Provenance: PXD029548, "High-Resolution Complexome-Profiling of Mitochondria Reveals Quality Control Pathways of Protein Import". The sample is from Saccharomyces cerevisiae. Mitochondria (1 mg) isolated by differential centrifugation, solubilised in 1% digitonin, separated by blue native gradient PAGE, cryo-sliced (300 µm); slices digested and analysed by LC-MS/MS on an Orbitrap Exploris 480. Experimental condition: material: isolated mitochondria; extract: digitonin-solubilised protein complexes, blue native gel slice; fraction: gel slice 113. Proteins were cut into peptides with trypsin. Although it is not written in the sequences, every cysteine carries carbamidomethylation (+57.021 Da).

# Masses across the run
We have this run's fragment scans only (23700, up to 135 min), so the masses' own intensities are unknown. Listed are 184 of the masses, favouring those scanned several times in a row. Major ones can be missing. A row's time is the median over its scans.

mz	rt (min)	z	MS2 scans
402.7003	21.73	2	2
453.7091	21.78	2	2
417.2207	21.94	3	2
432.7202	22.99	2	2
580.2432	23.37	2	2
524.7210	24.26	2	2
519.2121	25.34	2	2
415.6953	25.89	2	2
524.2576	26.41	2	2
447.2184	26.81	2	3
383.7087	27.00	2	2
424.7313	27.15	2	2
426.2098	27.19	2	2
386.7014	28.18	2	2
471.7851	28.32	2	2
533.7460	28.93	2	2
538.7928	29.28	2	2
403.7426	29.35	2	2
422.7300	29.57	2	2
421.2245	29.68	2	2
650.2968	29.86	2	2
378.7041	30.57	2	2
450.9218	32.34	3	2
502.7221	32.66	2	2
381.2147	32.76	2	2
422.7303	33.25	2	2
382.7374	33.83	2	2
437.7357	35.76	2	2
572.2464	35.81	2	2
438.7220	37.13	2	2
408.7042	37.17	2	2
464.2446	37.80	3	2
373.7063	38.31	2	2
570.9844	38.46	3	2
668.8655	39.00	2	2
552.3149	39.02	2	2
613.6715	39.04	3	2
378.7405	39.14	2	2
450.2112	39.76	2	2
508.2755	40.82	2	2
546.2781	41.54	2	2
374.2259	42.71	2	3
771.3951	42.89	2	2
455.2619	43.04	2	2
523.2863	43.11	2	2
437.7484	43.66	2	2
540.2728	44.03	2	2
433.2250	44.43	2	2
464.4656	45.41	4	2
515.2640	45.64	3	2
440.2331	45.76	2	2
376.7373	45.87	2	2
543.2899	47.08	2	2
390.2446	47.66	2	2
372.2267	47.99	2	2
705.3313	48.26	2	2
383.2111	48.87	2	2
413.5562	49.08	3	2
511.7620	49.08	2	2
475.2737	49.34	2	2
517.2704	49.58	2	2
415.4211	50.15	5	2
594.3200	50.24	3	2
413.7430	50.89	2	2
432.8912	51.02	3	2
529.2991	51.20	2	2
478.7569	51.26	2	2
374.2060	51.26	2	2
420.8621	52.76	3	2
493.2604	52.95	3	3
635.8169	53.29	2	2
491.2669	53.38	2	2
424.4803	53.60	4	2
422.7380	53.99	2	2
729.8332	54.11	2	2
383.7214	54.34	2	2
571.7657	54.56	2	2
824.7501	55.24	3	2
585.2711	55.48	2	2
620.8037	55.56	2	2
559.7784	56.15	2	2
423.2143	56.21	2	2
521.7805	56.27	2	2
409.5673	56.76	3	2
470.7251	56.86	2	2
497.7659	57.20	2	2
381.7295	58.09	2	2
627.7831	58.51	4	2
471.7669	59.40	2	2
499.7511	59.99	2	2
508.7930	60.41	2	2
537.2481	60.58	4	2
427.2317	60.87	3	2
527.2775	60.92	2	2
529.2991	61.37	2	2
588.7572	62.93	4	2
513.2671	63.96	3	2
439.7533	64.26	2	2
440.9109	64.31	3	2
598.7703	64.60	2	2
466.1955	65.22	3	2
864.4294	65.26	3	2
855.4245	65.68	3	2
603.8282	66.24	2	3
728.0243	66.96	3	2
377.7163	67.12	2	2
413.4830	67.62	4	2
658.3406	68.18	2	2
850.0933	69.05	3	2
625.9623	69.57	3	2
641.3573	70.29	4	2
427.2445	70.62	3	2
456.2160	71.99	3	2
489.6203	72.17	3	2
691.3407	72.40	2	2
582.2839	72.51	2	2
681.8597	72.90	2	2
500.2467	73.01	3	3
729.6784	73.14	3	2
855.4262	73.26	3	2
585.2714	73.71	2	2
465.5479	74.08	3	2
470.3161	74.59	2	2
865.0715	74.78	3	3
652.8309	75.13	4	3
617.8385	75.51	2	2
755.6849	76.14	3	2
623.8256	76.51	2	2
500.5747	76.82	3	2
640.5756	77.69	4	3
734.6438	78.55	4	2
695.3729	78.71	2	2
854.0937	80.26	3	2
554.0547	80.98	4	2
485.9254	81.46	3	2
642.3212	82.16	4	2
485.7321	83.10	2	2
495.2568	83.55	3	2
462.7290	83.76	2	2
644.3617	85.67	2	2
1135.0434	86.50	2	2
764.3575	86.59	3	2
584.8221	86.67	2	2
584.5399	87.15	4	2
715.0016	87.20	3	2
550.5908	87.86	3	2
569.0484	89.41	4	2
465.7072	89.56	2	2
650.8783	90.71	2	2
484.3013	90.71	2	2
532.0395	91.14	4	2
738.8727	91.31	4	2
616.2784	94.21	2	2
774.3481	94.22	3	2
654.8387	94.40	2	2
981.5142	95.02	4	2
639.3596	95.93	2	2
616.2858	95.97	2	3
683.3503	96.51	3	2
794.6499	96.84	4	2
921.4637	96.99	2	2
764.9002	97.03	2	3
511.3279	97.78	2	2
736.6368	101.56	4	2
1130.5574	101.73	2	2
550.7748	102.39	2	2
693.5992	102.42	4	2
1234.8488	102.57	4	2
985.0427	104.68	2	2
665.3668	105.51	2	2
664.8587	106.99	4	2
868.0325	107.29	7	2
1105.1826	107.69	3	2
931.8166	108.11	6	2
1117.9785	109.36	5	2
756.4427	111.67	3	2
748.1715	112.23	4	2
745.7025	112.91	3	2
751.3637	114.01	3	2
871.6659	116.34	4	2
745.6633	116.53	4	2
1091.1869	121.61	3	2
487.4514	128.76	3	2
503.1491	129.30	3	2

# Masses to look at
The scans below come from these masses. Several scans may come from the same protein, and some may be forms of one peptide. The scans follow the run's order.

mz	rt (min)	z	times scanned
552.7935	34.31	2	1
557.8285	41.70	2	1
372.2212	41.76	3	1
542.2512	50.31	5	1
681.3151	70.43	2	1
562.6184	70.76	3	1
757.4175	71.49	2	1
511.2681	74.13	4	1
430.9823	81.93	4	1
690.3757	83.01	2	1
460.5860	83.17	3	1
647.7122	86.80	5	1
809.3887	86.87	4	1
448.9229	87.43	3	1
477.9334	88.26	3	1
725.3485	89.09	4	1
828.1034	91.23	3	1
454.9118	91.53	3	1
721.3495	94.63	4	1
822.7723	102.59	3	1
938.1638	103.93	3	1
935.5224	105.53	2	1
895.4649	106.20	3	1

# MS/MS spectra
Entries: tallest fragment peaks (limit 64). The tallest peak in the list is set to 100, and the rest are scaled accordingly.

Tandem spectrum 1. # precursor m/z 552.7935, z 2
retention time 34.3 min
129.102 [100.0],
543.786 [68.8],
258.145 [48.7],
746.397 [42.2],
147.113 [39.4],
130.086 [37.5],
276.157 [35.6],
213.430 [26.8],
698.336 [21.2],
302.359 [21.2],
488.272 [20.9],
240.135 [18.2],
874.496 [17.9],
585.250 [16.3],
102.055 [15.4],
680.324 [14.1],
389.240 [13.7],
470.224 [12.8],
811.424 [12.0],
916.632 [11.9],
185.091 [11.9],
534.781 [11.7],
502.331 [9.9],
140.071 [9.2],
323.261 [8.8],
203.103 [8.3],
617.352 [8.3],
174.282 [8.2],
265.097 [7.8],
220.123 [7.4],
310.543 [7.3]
Explained peaks:
147.113 → y1+ +K
276.157 → y2+ +E
389.240 → y3+ +I
502.331 → y4+ +L
617.352 → y5+ +D
746.397 → y6+ +E
874.496 → y7+ +K
488.272 → y8++ +T
129.102 → y1-H2O+
130.086 → y1-NH3+
258.145 → y2-H2O+
470.224 → b4-H2O+
585.250 → b5-H2O+
698.336 → b6-H2O+
811.424 → b7-H2O+
102.055 → a1+
203.103 → a2+
543.786 → precursor-H2O++
Peptide candidates:
1) ETKEDLIEK 99%

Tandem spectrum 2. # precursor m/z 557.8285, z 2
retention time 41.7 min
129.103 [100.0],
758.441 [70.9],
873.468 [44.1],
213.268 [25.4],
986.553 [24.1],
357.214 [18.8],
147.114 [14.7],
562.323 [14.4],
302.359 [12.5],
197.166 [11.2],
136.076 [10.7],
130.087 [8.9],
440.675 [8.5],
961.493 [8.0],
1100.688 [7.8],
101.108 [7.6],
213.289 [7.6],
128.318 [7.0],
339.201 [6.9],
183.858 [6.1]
Explained peaks:
147.114 → y1+ +K
562.323 → y5+
758.441 → y7+ +PV
873.468 → y8+ +D
986.553 → y9+ +I
357.214 → b3+ +KID
129.103 → y1-H2O+
130.087 → y1-NH3+
339.201 → b3-H2O+
101.108 → a1+
Peptide candidates:
1) KIDPVNSTLK 99%

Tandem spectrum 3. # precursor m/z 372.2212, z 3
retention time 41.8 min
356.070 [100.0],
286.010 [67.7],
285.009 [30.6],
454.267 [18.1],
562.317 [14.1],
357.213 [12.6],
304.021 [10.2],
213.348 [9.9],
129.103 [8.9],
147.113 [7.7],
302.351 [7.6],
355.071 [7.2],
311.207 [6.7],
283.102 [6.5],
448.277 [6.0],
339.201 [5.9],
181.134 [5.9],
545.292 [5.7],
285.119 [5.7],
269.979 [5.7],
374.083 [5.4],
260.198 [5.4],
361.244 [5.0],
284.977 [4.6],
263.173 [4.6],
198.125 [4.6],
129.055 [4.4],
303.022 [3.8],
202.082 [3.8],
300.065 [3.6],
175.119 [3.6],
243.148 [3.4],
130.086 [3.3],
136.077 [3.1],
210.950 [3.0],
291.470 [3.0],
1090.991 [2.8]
The same neutral mass as scan 2, in a different charge state and at about the same time. The peaks in common include scan 2's b3+, y1+ and y5+.
Explained peaks:
147.113 → y1+ +K
260.198 → y2+ +L
361.244 → y3+ +T
448.277 → y4+ +S
562.317 → y5+ +N
357.213 → b3+ +KID
454.267 → b4+ +P
129.103 → y1-H2O+
130.086 → y1-NH3+
545.292 → y5-NH3+
339.201 → b3-H2O+
Peptide candidates:
1) KIDPVNSTLK 99%

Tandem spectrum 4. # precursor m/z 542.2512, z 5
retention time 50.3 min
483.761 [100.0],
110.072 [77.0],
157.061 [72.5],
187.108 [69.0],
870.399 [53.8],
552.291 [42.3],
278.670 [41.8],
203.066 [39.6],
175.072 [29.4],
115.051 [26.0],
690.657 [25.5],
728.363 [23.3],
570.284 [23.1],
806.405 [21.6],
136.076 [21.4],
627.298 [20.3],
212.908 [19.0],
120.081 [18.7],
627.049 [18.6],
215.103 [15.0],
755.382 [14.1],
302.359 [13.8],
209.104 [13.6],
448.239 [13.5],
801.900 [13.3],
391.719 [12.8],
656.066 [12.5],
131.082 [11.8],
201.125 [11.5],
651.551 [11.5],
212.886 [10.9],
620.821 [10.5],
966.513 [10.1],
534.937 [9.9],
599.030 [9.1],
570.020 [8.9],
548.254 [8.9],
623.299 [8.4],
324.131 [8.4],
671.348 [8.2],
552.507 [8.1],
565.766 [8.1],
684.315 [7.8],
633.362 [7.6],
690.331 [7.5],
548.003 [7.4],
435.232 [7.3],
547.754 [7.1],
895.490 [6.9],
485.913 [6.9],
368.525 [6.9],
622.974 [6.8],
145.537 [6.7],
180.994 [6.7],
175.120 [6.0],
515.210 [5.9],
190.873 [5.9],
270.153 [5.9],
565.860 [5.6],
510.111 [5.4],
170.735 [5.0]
Explained peaks:
175.120 → y1+ +R
278.670 → y4++ +QRP
391.719 → y6++ +PE
435.232 → y7++ +S
966.513 → y8+ +P
483.761 → y8++
552.291 → y9++ +H
368.525 → y9+++
620.821 → y10++ +H
671.348 → y11++ +T
728.363 → y12++ +N
485.913 → y12+++
801.900 → y13++ +F
534.937 → y13+++
622.974 → y15+++ +TY
690.331 → y17+++ +SD
203.066 → b2+ +SD
270.153 → y4-NH3++
175.072 → a2+
209.104 → internal AH
324.131 → internal DAH
110.072 → immonium H
120.081 → immonium F
136.076 → immonium Y
Peptide candidates:
1) SDLDAHSDTYFNTHHPSPEQRPR 99%

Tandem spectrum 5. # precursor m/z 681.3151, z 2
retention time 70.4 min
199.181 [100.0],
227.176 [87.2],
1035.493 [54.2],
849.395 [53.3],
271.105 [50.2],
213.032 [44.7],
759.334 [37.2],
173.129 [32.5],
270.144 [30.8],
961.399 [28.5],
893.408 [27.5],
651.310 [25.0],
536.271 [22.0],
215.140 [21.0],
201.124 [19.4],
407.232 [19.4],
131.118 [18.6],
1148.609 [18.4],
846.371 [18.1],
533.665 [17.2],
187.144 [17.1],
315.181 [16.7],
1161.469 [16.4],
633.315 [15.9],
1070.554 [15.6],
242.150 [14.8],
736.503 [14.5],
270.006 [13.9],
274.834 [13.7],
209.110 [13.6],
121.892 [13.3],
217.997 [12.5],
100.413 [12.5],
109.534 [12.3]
Explained peaks:
271.105 → y2+ +HD
759.334 → y6+
846.371 → y7+ +S
961.399 → y8+ +D
201.124 → b2+ +LS
270.144 → b3-H2O+
173.129 → a2+
Peptide candidates:
1) LSSLDSPDYLHD 90%

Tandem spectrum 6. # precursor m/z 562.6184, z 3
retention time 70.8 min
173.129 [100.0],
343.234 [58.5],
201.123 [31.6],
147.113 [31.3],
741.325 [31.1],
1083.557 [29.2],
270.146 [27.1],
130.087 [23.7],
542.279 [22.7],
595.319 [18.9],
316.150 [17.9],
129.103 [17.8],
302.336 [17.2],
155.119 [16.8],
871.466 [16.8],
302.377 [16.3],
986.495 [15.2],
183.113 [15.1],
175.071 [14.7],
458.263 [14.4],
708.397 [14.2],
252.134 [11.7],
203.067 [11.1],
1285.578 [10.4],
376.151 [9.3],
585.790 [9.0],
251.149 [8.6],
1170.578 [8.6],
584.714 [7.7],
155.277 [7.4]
Against scan 5, the neutral mass is about 324.22 Da heavier. Recurring here: that scan's b2+. Moved by the same mass: that scan's y2+ to 595.319 (y5+ here), y6+ to 1083.557 (y9+ here), y7+ to 1170.578 (y10+ here).
Explained peaks:
147.113 → y1+ +K
343.234 → y3+ +PV
458.263 → y4+ +D
595.319 → y5+ +H
708.397 → y6+ +L
871.466 → y7+ +Y
986.495 → y8+ +D
1083.557 → y9+ +P
542.279 → y9++
1170.578 → y10+ +S
585.790 → y10++
201.123 → b2+ +LS
129.103 → y1-H2O+
130.087 → y1-NH3+
183.113 → b2-H2O+
270.146 → b3-H2O+
173.129 → a2+
175.071 → internal SS
203.067 → internal DS
251.149 → internal LH
316.150 → internal SLD
376.151 → internal PDY
741.325 → internal PDYLHD
Peptide candidates:
1) LSSLDSPDYLHDPVK 99%

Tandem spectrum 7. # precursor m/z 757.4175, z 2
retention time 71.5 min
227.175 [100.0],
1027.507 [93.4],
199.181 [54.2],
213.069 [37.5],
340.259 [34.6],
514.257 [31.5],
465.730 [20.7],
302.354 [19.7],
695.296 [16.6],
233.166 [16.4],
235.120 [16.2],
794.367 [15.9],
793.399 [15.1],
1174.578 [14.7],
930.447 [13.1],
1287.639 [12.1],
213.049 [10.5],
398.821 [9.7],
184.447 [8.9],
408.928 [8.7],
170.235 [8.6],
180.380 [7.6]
Explained peaks:
793.399 → y7+
930.447 → y8+ +H
465.730 → y8++
1027.507 → y9+ +P
514.257 → y9++
1174.578 → y10+ +F
1287.639 → y11+ +L
227.175 → b2+ +II
340.259 → b3+ +L
199.181 → a2+
235.120 → internal PH
695.296 → internal PHTTEE
Peptide candidates:
1) IILFPHTTEEVSK 90%

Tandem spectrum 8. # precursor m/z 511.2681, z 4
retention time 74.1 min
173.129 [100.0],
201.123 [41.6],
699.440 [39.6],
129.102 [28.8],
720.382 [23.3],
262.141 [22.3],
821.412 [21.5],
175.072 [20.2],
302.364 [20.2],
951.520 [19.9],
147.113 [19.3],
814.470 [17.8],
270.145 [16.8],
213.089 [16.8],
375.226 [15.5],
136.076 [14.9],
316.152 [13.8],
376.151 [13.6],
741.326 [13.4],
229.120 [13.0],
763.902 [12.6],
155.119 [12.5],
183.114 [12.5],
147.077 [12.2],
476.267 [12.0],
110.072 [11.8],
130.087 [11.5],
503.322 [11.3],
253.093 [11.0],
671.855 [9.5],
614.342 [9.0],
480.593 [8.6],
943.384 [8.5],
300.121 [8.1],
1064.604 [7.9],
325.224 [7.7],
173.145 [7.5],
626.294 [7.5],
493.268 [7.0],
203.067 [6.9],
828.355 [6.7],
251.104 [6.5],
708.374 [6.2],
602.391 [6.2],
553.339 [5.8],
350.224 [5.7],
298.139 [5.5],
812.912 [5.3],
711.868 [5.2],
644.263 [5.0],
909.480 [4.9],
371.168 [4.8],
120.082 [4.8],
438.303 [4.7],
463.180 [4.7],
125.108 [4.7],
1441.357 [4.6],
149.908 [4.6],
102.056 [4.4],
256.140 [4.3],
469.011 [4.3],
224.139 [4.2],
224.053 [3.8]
Relative to scan 6, this peptide measures about 356.21 Da heavier. Shared peaks include that scan's b2+ and y1+. Shifted by that mass, divided by the ion's charge: that scan's y3+ to 699.440 (y6+ here), y4+ to 814.470 (y7+ here), y5+ to 951.520 (y8+ here), y6+ to 1064.604 (y9+ here), y9++ to 720.382 (y12++ here).
Explained peaks:
147.113 → y1+ +K
262.141 → y2+ +D
375.226 → y3+ +I
503.322 → y4+ +K
602.391 → y5+ +V
699.440 → y6+ +P
350.224 → y6++
814.470 → y7+ +D
951.520 → y8+ +H
476.267 → y8++
1064.604 → y9+ +L
614.342 → y10++ +Y
671.855 → y11++ +D
720.382 → y12++ +P
480.593 → y12+++
763.902 → y13++ +S
821.412 → y14++ +D
201.123 → b2+ +LS
129.102 → y1-H2O+
130.087 → y1-NH3+
711.868 → y12-NH3++
812.912 → y14-NH3++
183.114 → b2-H2O+
270.145 → b3-H2O+
173.129 → a2+
147.077 → internal SS-CO
175.072 → internal SS
203.067 → internal DS
213.089 → internal PD
229.120 → internal LD
253.093 → internal HD
298.139 → internal SLD-H2O
300.121 → internal DSP
316.152 → internal SLD
325.224 → internal PVK
376.151 → internal PDY
553.339 → internal PVKID
626.294 → internal PDYLH
741.326 → internal PDYLHD
110.072 → immonium H
136.076 → immonium Y
Peptide candidates:
1) LSSLDSPDYLHDPVKIDK 99%

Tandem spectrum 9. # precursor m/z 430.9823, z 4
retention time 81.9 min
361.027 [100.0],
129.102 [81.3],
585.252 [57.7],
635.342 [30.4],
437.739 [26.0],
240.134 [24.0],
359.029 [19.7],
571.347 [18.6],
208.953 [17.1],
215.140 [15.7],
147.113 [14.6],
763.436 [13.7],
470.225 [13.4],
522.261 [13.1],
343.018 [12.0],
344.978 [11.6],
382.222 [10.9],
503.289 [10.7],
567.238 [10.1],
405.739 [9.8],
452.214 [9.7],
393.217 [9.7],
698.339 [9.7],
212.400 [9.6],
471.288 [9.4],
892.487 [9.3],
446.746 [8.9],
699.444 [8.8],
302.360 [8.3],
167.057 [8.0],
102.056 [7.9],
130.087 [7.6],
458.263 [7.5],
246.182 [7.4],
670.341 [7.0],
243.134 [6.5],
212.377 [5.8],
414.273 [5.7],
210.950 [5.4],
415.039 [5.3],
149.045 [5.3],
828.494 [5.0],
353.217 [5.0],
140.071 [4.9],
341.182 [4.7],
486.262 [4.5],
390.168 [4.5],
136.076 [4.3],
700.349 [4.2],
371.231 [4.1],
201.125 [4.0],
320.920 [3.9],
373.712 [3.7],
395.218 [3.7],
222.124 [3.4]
Explained peaks:
147.113 → y1+ +K
246.182 → y2+ +V
393.217 → y3+ +M[+15.9949]
522.261 → y4+ +E
635.342 → y5+ +L
763.436 → y6+ +K
382.222 → y6++
892.487 → y7+ +E
446.746 → y7++
503.289 → y8++ +I
129.102 → y1-H2O+
130.087 → y1-NH3+
458.263 → y4-CH4SO+
571.347 → y5-CH4SO+
699.444 → y6-CH4SO+
373.712 → y6-NH3++
437.739 → y7-H2O++
471.288 → y8-CH4SO++
341.182 → b3-H2O+
470.225 → b4-H2O+
585.252 → b5-H2O+
698.339 → b6-H2O+
102.056 → a1+
353.217 → internal IEK-H2O
371.231 → internal IEK
390.168 → internal LEM[+15.9949]
Peptide candidates:
1) ETKEDLIEKLEM[+15.9949]VK 99%

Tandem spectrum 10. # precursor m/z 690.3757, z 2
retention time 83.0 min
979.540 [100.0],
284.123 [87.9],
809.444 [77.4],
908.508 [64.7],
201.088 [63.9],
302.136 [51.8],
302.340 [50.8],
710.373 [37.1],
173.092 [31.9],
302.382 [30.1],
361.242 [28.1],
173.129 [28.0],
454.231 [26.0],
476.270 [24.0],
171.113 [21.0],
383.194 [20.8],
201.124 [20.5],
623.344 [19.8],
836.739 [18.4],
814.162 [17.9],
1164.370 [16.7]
Explained peaks:
361.242 → y3+ +TIK
476.270 → y4+ +D
623.344 → y5+ +F
710.373 → y6+ +S
809.444 → y7+ +V
908.508 → y8+ +V
979.540 → y9+ +A
201.088 → b2+ +AE
302.136 → b3+ +T
284.123 → b3-H2O+
383.194 → b4-H2O+
454.231 → b5-H2O+
173.092 → a2+
171.113 → internal VA
173.129 → internal TV-CO
201.124 → internal TV
Peptide candidates:
1) AETVAVVSFDTIK 99%

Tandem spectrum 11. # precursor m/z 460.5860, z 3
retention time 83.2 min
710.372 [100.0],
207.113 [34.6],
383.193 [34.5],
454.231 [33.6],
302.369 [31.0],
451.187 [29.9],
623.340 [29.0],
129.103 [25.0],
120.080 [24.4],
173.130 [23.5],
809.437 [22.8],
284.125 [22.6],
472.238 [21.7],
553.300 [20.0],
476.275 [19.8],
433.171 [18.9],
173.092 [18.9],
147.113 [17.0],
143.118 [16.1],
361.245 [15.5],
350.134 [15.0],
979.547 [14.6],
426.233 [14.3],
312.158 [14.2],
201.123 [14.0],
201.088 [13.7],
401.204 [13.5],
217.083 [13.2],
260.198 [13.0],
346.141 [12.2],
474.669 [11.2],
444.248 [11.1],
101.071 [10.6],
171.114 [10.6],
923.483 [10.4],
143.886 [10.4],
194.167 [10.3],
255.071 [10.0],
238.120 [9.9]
The same neutral mass as scan 10, at another charge and at about the same time. Shared peaks include scan 10's b2+, y3+, y4+, y5+, y6+, y7+ and y9+.
Explained peaks:
147.113 → y1+ +K
260.198 → y2+ +I
361.245 → y3+ +T
476.275 → y4+ +D
623.340 → y5+ +F
710.372 → y6+ +S
809.437 → y7+ +V
979.547 → y9+ +AV
201.088 → b2+ +AE
401.204 → b4+ +TV
472.238 → b5+ +A
129.103 → y1-H2O+
284.125 → b3-H2O+
383.193 → b4-H2O+
454.231 → b5-H2O+
553.300 → b6-H2O+
173.092 → a2+
444.248 → a5+
143.118 → internal VA-CO
171.114 → internal VA
173.130 → internal TV-CO
201.123 → internal TV
217.083 → internal DT
350.134 → internal SFD
120.080 → immonium F
Peptide candidates:
1) AETVAVVSFDTIK 99%

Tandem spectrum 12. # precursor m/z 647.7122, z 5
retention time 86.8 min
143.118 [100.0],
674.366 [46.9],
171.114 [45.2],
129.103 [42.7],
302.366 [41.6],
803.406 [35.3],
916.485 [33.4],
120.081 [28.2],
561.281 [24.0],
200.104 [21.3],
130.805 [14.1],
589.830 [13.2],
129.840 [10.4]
Explained peaks:
561.281 → y4+
674.366 → y5+ +L
803.406 → y6+ +E
916.485 → y7+ +L
171.114 → b2+ +AV
143.118 → a2+
200.104 → internal AQ
120.081 → immonium F
Peptide candidates:
1) AVAQLNHCNSFQFAKDDDEKLELWEAR 60%

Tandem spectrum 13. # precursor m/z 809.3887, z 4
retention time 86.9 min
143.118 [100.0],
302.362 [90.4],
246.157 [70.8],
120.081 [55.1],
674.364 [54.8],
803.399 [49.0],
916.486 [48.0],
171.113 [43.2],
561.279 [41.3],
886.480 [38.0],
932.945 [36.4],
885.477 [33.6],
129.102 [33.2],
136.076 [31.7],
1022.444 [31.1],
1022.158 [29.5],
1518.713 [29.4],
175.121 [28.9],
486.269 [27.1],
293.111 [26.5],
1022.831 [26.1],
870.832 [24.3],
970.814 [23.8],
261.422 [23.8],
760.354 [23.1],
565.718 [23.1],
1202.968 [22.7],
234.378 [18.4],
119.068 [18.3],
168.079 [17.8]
Explained peaks:
175.121 → y1+ +R
246.157 → y2+ +A
561.279 → y4+ +WE
674.364 → y5+ +L
803.399 → y6+ +E
916.486 → y7+ +L
1518.713 → y12+
932.945 → y15++ +FAK
1022.158 → y25+++
171.113 → b2+ +AV
1022.444 → b18-H2O++
143.118 → a2+
120.081 → immonium F
Peptide candidates:
1) AVAQLNHCNSFQFAKDDDEKLELWEAR 90%

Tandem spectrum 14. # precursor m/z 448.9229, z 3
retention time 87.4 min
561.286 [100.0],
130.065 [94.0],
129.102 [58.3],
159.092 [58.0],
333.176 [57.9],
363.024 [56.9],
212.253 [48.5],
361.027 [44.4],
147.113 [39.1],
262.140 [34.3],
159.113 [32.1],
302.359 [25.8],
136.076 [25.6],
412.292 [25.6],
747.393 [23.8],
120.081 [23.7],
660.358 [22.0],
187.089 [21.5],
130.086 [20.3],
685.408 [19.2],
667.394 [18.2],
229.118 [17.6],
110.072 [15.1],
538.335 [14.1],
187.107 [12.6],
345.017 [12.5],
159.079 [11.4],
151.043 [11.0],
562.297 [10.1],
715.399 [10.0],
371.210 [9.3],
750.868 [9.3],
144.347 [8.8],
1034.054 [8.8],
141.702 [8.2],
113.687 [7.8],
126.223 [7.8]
Explained peaks:
147.113 → y1+ +K
262.140 → y2+ +D
333.176 → y3+ +A
561.286 → y5+ +LD
660.358 → y6+ +V
747.393 → y7+ +S
412.292 → b4+
685.408 → b6+ +WS
129.102 → y1-H2O+
130.086 → y1-NH3+
667.394 → b6-H2O+
159.113 → internal SV-CO
187.107 → internal SV
229.118 → internal LD
371.210 → internal ALW
159.092 → immonium W
Peptide candidates:
1) KVALWSVLDADK 99%

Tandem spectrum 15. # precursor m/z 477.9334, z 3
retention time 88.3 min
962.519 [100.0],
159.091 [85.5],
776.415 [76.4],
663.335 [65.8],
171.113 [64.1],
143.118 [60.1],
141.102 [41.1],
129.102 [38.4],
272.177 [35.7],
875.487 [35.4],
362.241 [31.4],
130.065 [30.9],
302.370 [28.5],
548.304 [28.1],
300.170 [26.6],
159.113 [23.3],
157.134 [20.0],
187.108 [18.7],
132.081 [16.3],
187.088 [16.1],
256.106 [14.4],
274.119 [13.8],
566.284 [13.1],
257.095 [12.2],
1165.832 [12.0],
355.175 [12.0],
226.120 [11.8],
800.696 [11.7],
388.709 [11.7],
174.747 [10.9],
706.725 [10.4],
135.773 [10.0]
Explained peaks:
362.241 → y3+ +KSK
548.304 → y5+ +AD
663.335 → y6+ +D
776.415 → y7+ +L
388.709 → y7++
875.487 → y8+ +V
962.519 → y9+ +S
171.113 → b2+ +VA
129.102 → y1-H2O+
566.284 → y10-NH3++
143.118 → a2+
159.113 → internal SV-CO
187.108 → internal SV
256.106 → internal WS-H2O
272.177 → internal LW-CO
274.119 → internal WS
300.170 → internal LW
159.091 → immonium W
Peptide candidates:
1) VALWSVLDADKSK 99%

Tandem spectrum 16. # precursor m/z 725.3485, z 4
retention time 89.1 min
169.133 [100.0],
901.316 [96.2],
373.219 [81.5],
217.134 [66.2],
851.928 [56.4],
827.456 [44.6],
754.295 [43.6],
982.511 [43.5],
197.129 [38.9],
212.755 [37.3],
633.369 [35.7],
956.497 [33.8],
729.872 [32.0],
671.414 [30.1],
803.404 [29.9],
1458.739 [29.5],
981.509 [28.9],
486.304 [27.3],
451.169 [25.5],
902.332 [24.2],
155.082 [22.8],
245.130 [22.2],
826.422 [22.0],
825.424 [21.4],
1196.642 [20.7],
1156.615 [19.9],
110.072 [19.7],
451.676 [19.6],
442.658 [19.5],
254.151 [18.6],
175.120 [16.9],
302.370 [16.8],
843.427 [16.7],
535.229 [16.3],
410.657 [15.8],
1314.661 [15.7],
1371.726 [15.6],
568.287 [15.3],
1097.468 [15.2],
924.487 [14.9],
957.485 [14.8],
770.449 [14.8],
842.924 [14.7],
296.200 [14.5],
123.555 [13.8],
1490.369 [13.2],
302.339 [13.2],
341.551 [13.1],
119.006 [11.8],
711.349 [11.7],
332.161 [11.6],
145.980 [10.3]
Explained peaks:
175.120 → y1+ +R
373.219 → y3+ +PT
486.304 → y4+ +L
633.369 → y5+ +F
827.456 → y7+ +GH
956.497 → y8+ +E
1156.615 → y10+ +SL
1314.661 → y12+ +GT
1371.726 → y13+ +G
1458.739 → y14+ +S
729.872 → y14++
803.404 → y15++ +F
851.928 → y16++ +P
568.287 → y16+++
754.295 → b6+
901.316 → b7+ +M[+15.9949]
451.169 → b7++
1097.468 → b9+ +PV
842.924 → y16-H2O++
843.427 → y16-NH3++
442.658 → b7-NH3++
169.133 → internal PV-CO
197.129 → internal PV
217.134 → internal PF-CO
245.130 → internal PF
332.161 → internal PFS
110.072 → immonium H
Peptide candidates:
1) ICHDNNM[+15.9949]PVVPFSGGTSLEGHFLPTR 99%

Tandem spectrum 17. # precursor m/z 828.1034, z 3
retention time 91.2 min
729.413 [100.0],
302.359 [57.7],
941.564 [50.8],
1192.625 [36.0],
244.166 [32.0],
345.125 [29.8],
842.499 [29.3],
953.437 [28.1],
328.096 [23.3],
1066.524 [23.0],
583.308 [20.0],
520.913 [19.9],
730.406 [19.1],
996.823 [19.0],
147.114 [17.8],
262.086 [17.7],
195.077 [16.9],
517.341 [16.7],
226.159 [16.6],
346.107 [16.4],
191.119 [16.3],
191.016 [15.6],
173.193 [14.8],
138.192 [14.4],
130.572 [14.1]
Explained peaks:
147.114 → y1+ +K
517.341 → y5+
729.413 → y7+ +PD
842.499 → y8+ +L
941.564 → y9+ +V
953.437 → b8+
1066.524 → b9+ +I
583.308 → internal PDGTIV
Peptide candidates:
1) YGTM[+15.9949]KENIINM[+15.9949]TIVLPDGTIVK 90%

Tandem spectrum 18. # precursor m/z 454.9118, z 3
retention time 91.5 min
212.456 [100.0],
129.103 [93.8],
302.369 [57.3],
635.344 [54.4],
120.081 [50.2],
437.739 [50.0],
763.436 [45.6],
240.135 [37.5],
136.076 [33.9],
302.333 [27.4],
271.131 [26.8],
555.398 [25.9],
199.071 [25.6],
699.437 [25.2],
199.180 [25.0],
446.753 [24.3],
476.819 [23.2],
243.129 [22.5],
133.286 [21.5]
Against scan 9, the neutral mass is about 358.19 Da lighter. Shared peaks include scan 9's y5+, y6+ and y7++.
Explained peaks:
635.344 → y5+
763.436 → y6+ +K
446.753 → y7++ +E
129.103 → y1-H2O+
699.437 → y6-CH4SO+
437.739 → y7-H2O++
Peptide candidates:
1) EDLIEKLEM[+15.9949]VK 90%

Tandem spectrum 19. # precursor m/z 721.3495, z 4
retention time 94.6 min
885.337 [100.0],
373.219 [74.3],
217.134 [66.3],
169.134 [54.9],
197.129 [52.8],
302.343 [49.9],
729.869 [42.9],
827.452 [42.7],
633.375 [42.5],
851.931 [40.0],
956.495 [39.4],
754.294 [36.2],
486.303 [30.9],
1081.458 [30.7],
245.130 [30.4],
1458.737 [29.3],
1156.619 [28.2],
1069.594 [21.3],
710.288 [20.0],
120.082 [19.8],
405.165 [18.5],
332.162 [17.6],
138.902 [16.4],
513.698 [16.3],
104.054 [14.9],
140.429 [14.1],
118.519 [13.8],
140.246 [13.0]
Relative to scan 16, this peptide measures about 16.00 Da lighter. The peaks in common include that scan's y4+, y5+, y7+, y8+, y10+, y14+, y14++ and y16++. Moved by the same mass: that scan's b7+ to 885.337, b9+ to 1081.458.
Explained peaks:
373.219 → y3+ +PTR
486.303 → y4+ +L
633.375 → y5+ +F
827.452 → y7+ +GH
956.495 → y8+ +E
1156.619 → y10+ +SL
1458.737 → y14+
729.869 → y14++
851.931 → y16++ +PF
754.294 → b6+
885.337 → b7+ +M
1081.458 → b9+ +PV
169.134 → internal PV-CO
197.129 → internal PV
217.134 → internal PF-CO
245.130 → internal PF
332.162 → internal PFS
104.054 → immonium M
120.082 → immonium F
Peptide candidates:
1) ICHDNNMPVVPFSGGTSLEGHFLPTR 90%

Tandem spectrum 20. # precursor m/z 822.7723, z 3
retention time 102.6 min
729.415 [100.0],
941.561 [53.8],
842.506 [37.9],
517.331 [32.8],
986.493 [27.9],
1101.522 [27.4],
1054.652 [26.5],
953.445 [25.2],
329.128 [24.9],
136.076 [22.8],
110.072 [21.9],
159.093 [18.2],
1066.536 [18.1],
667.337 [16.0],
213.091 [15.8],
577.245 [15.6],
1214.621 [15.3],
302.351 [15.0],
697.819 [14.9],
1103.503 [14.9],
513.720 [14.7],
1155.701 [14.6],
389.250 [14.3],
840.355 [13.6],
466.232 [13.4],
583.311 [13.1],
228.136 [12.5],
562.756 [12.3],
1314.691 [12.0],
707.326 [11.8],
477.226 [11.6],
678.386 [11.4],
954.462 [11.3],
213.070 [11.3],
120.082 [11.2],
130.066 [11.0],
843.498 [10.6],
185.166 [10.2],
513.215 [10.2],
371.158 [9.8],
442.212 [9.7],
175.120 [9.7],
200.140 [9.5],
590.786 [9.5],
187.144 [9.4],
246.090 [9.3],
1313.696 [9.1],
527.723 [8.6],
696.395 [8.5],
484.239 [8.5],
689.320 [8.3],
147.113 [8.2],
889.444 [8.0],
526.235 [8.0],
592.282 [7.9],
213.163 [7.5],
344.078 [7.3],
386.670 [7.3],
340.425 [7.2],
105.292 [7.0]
Relative to scan 17, this peptide measures about 15.99 Da lighter. The peaks in common include scan 17's b8+, b9+, y1+, y5+, y7+, y8+ and y9+.
Explained peaks:
147.113 → y1+ +K
517.331 → y5+
729.415 → y7+ +PD
842.506 → y8+ +L
941.561 → y9+ +V
1054.652 → y10+ +I
1155.701 → y11+ +T
840.355 → b7+
953.445 → b8+ +I
477.226 → b8++
1066.536 → b9+ +I
590.786 → b10++ +N
889.444 → b8-CH4SO+
697.819 → b12-H2O++
200.140 → internal NI-CO
228.136 → internal NI
246.090 → internal NM
371.158 → internal PDGT
484.239 → internal PDGTI
583.311 → internal PDGTIV
136.076 → immonium Y
Peptide candidates:
1) YGTM[+15.9949]KENIINMTIVLPDGTIVK 99%

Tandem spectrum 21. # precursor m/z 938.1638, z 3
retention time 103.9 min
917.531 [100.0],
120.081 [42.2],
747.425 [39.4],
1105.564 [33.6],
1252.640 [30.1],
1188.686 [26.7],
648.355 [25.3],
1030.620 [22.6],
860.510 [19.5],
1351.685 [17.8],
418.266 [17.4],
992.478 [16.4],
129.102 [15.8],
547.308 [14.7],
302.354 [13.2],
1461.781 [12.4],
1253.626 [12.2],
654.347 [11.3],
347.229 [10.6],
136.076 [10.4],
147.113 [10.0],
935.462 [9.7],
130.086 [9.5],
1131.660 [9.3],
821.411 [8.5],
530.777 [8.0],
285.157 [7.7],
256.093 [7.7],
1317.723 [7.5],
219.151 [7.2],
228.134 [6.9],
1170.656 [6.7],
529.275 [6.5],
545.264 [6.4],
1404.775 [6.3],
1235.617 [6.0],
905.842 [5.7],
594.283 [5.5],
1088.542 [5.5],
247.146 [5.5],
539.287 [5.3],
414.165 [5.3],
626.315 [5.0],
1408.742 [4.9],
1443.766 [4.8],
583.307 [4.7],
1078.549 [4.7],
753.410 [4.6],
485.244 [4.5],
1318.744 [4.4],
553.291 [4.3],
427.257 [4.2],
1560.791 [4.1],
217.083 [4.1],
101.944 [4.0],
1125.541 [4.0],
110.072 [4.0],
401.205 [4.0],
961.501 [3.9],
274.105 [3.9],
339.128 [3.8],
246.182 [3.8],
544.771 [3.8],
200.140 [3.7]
Explained peaks:
147.113 → y1+ +K
246.182 → y2+ +V
347.229 → y3+ +T
418.266 → y4+ +A
547.308 → y5+ +E
648.355 → y6+ +T
747.425 → y7+ +V
860.510 → y8+ +I
917.531 → y9+ +G
1030.620 → y10+ +L
1131.660 → y11+ +T
1188.686 → y12+ +G
1317.723 → y13+ +E
1404.775 → y14+ +S
1461.781 → y15+ +G
594.283 → b6+
821.411 → b8+ +NL
935.462 → b9+ +N
992.478 → b10+ +G
1105.564 → b11+ +L
553.291 → b11++
1252.640 → b12+ +F
1351.685 → b13+ +V
1408.742 → b14+ +G
129.102 → y1-H2O+
130.086 → y1-NH3+
1170.656 → y12-H2O+
1443.766 → y15-H2O+
285.157 → b3-H2O+
1088.542 → b11-NH3+
544.771 → b11-NH3++
1235.617 → b12-NH3+
200.140 → internal NL-CO
217.083 → internal SE
219.151 → internal FV-CO
228.134 → internal NL
247.146 → internal FV
256.093 → internal GSE-H2O
274.105 → internal GSE
401.205 → internal EGTL
120.081 → immonium F
136.076 → immonium Y
Peptide candidates:
1) KSSAGYNLNGLFVGSEGTLGIVTEATVK 99%

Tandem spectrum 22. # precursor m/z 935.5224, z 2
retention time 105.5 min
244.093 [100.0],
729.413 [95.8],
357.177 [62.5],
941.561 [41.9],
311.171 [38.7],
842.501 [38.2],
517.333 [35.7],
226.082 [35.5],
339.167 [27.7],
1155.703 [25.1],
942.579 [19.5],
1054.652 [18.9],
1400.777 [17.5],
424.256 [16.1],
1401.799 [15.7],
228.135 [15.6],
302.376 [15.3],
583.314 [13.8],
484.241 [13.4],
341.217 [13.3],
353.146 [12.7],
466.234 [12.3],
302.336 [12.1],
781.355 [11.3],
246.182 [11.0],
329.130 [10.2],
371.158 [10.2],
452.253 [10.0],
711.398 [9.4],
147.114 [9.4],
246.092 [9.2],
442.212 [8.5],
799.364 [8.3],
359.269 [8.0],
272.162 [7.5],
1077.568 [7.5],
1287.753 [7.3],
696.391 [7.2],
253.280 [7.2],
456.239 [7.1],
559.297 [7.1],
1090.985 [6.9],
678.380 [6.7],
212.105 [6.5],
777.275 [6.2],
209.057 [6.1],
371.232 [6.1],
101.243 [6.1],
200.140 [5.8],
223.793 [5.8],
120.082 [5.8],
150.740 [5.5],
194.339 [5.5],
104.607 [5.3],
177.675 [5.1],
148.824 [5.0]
Against scan 20, this peptide measures about 596.26 Da lighter. The peaks in common include scan 20's y1+, y5+, y7+, y8+, y9+, y10+ and y11+. Shifted by that mass: scan 20's b7+ to 244.093 (b2+ here), b8+ to 357.177 (b3+ here).
Explained peaks:
147.114 → y1+ +K
246.182 → y2+ +V
359.269 → y3+ +I
517.333 → y5+ +GT
729.413 → y7+ +PD
842.501 → y8+ +L
941.561 → y9+ +V
1054.652 → y10+ +I
1155.703 → y11+ +T
1400.777 → y13+ +NM
244.093 → b2+ +EN
357.177 → b3+ +I
711.398 → y7-H2O+
226.082 → b2-H2O+
339.167 → b3-H2O+
452.253 → b4-H2O+
799.364 → b7-NH3+
200.140 → internal NI-CO
228.135 → internal NI
246.092 → internal NM
272.162 → internal GTI
341.217 → internal NII
371.158 → internal PDGT
371.232 → internal GTIV
484.241 → internal PDGTI
Peptide candidates:
1) ENIINMTIVLPDGTIVK 99%

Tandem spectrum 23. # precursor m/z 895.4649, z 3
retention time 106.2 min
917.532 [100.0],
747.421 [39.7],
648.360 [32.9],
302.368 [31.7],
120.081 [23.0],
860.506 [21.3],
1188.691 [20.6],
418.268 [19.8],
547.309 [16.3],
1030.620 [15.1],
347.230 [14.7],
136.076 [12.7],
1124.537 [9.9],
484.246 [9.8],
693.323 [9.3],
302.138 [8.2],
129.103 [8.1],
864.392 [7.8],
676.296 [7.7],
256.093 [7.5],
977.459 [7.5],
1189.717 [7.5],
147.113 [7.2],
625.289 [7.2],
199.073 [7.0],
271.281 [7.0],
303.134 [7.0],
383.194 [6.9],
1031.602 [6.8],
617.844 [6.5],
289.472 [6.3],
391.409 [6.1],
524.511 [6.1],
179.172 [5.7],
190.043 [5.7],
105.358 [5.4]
Against scan 21, this peptide measures about 128.10 Da lighter. The peaks in common include scan 21's y4+, y5+, y6+, y7+, y8+, y9+, y10+ and y12+. Shifted by that mass: scan 21's b8+ to 693.323 (b7+ here), b10+ to 864.392 (b9+ here), b11+ to 977.459 (b10+ here), b12+ to 1124.537 (b11+ here).
Explained peaks:
147.113 → y1+ +K
347.230 → y3+ +TV
418.268 → y4+ +A
547.309 → y5+ +E
648.360 → y6+ +T
747.421 → y7+ +V
860.506 → y8+ +I
917.532 → y9+ +G
1030.620 → y10+ +L
1188.691 → y12+ +GT
303.134 → b4+
693.323 → b7+ +YNL
864.392 → b9+ +NG
977.459 → b10+ +L
1124.537 → b11+ +F
129.103 → y1-H2O+
676.296 → b7-NH3+
302.138 → internal TEA
120.081 → immonium F
136.076 → immonium Y
Peptide candidates:
1) SSAGYNLNGLFVGSEGTLGIVTEATVK 99%

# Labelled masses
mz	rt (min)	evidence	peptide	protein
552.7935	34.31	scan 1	ETKEDLIEK	DLD1
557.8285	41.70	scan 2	KIDPVNSTLK	DLD1
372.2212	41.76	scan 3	KIDPVNSTLK	DLD1
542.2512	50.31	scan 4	SDLDAHSDTYFNTHHPSPEQRPR	DLD1
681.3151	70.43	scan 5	LSSLDSPDYLHD	DLD1
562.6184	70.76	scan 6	LSSLDSPDYLHDPVK	DLD1
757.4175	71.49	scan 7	IILFPHTTEEVSK	DLD1
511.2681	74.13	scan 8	LSSLDSPDYLHDPVKIDK	DLD1
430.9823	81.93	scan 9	ETKEDLIEKLEM[+15.9949]VK	DLD1
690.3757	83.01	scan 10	AETVAVVSFDTIK	DLD1
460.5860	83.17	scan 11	AETVAVVSFDTIK	DLD1
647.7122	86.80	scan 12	AVAQLNHCNSFQFAKDDDEKLELWEAR (uncertain)	DLD1, if the peptide is right
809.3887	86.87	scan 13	AVAQLNHCNSFQFAKDDDEKLELWEAR	DLD1
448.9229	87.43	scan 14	KVALWSVLDADK	DLD1
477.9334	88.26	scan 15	VALWSVLDADKSK	DLD1
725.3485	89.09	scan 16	ICHDNNM[+15.9949]PVVPFSGGTSLEGHFLPTR	DLD1
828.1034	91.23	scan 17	YGTM[+15.9949]KENIINM[+15.9949]TIVLPDGTIVK	DLD1
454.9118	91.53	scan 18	EDLIEKLEM[+15.9949]VK	DLD1
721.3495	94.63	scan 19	ICHDNNMPVVPFSGGTSLEGHFLPTR	DLD1
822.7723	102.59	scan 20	YGTM[+15.9949]KENIINMTIVLPDGTIVK	DLD1
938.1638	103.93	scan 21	KSSAGYNLNGLFVGSEGTLGIVTEATVK	DLD1
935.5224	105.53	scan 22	ENIINMTIVLPDGTIVK	DLD1
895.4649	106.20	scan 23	SSAGYNLNGLFVGSEGTLGIVTEATVK	DLD1

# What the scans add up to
- Scans 1, 2, 3, 4, 5, 6, 7, 8, 9, 10, 11, 13, 14, 15, 16, 17, 18, 19, 20, 21, 22 and 23: 18 peptides of D-lactate dehydrogenase [cytochrome] 1, mitochondrial (DLD1, P32891). These scans cover residues 68-109, 130-165, 169-194, 268-289, 296-323, 330-342 and 410-450 of its 587 residues. Scan 12 may belong here too.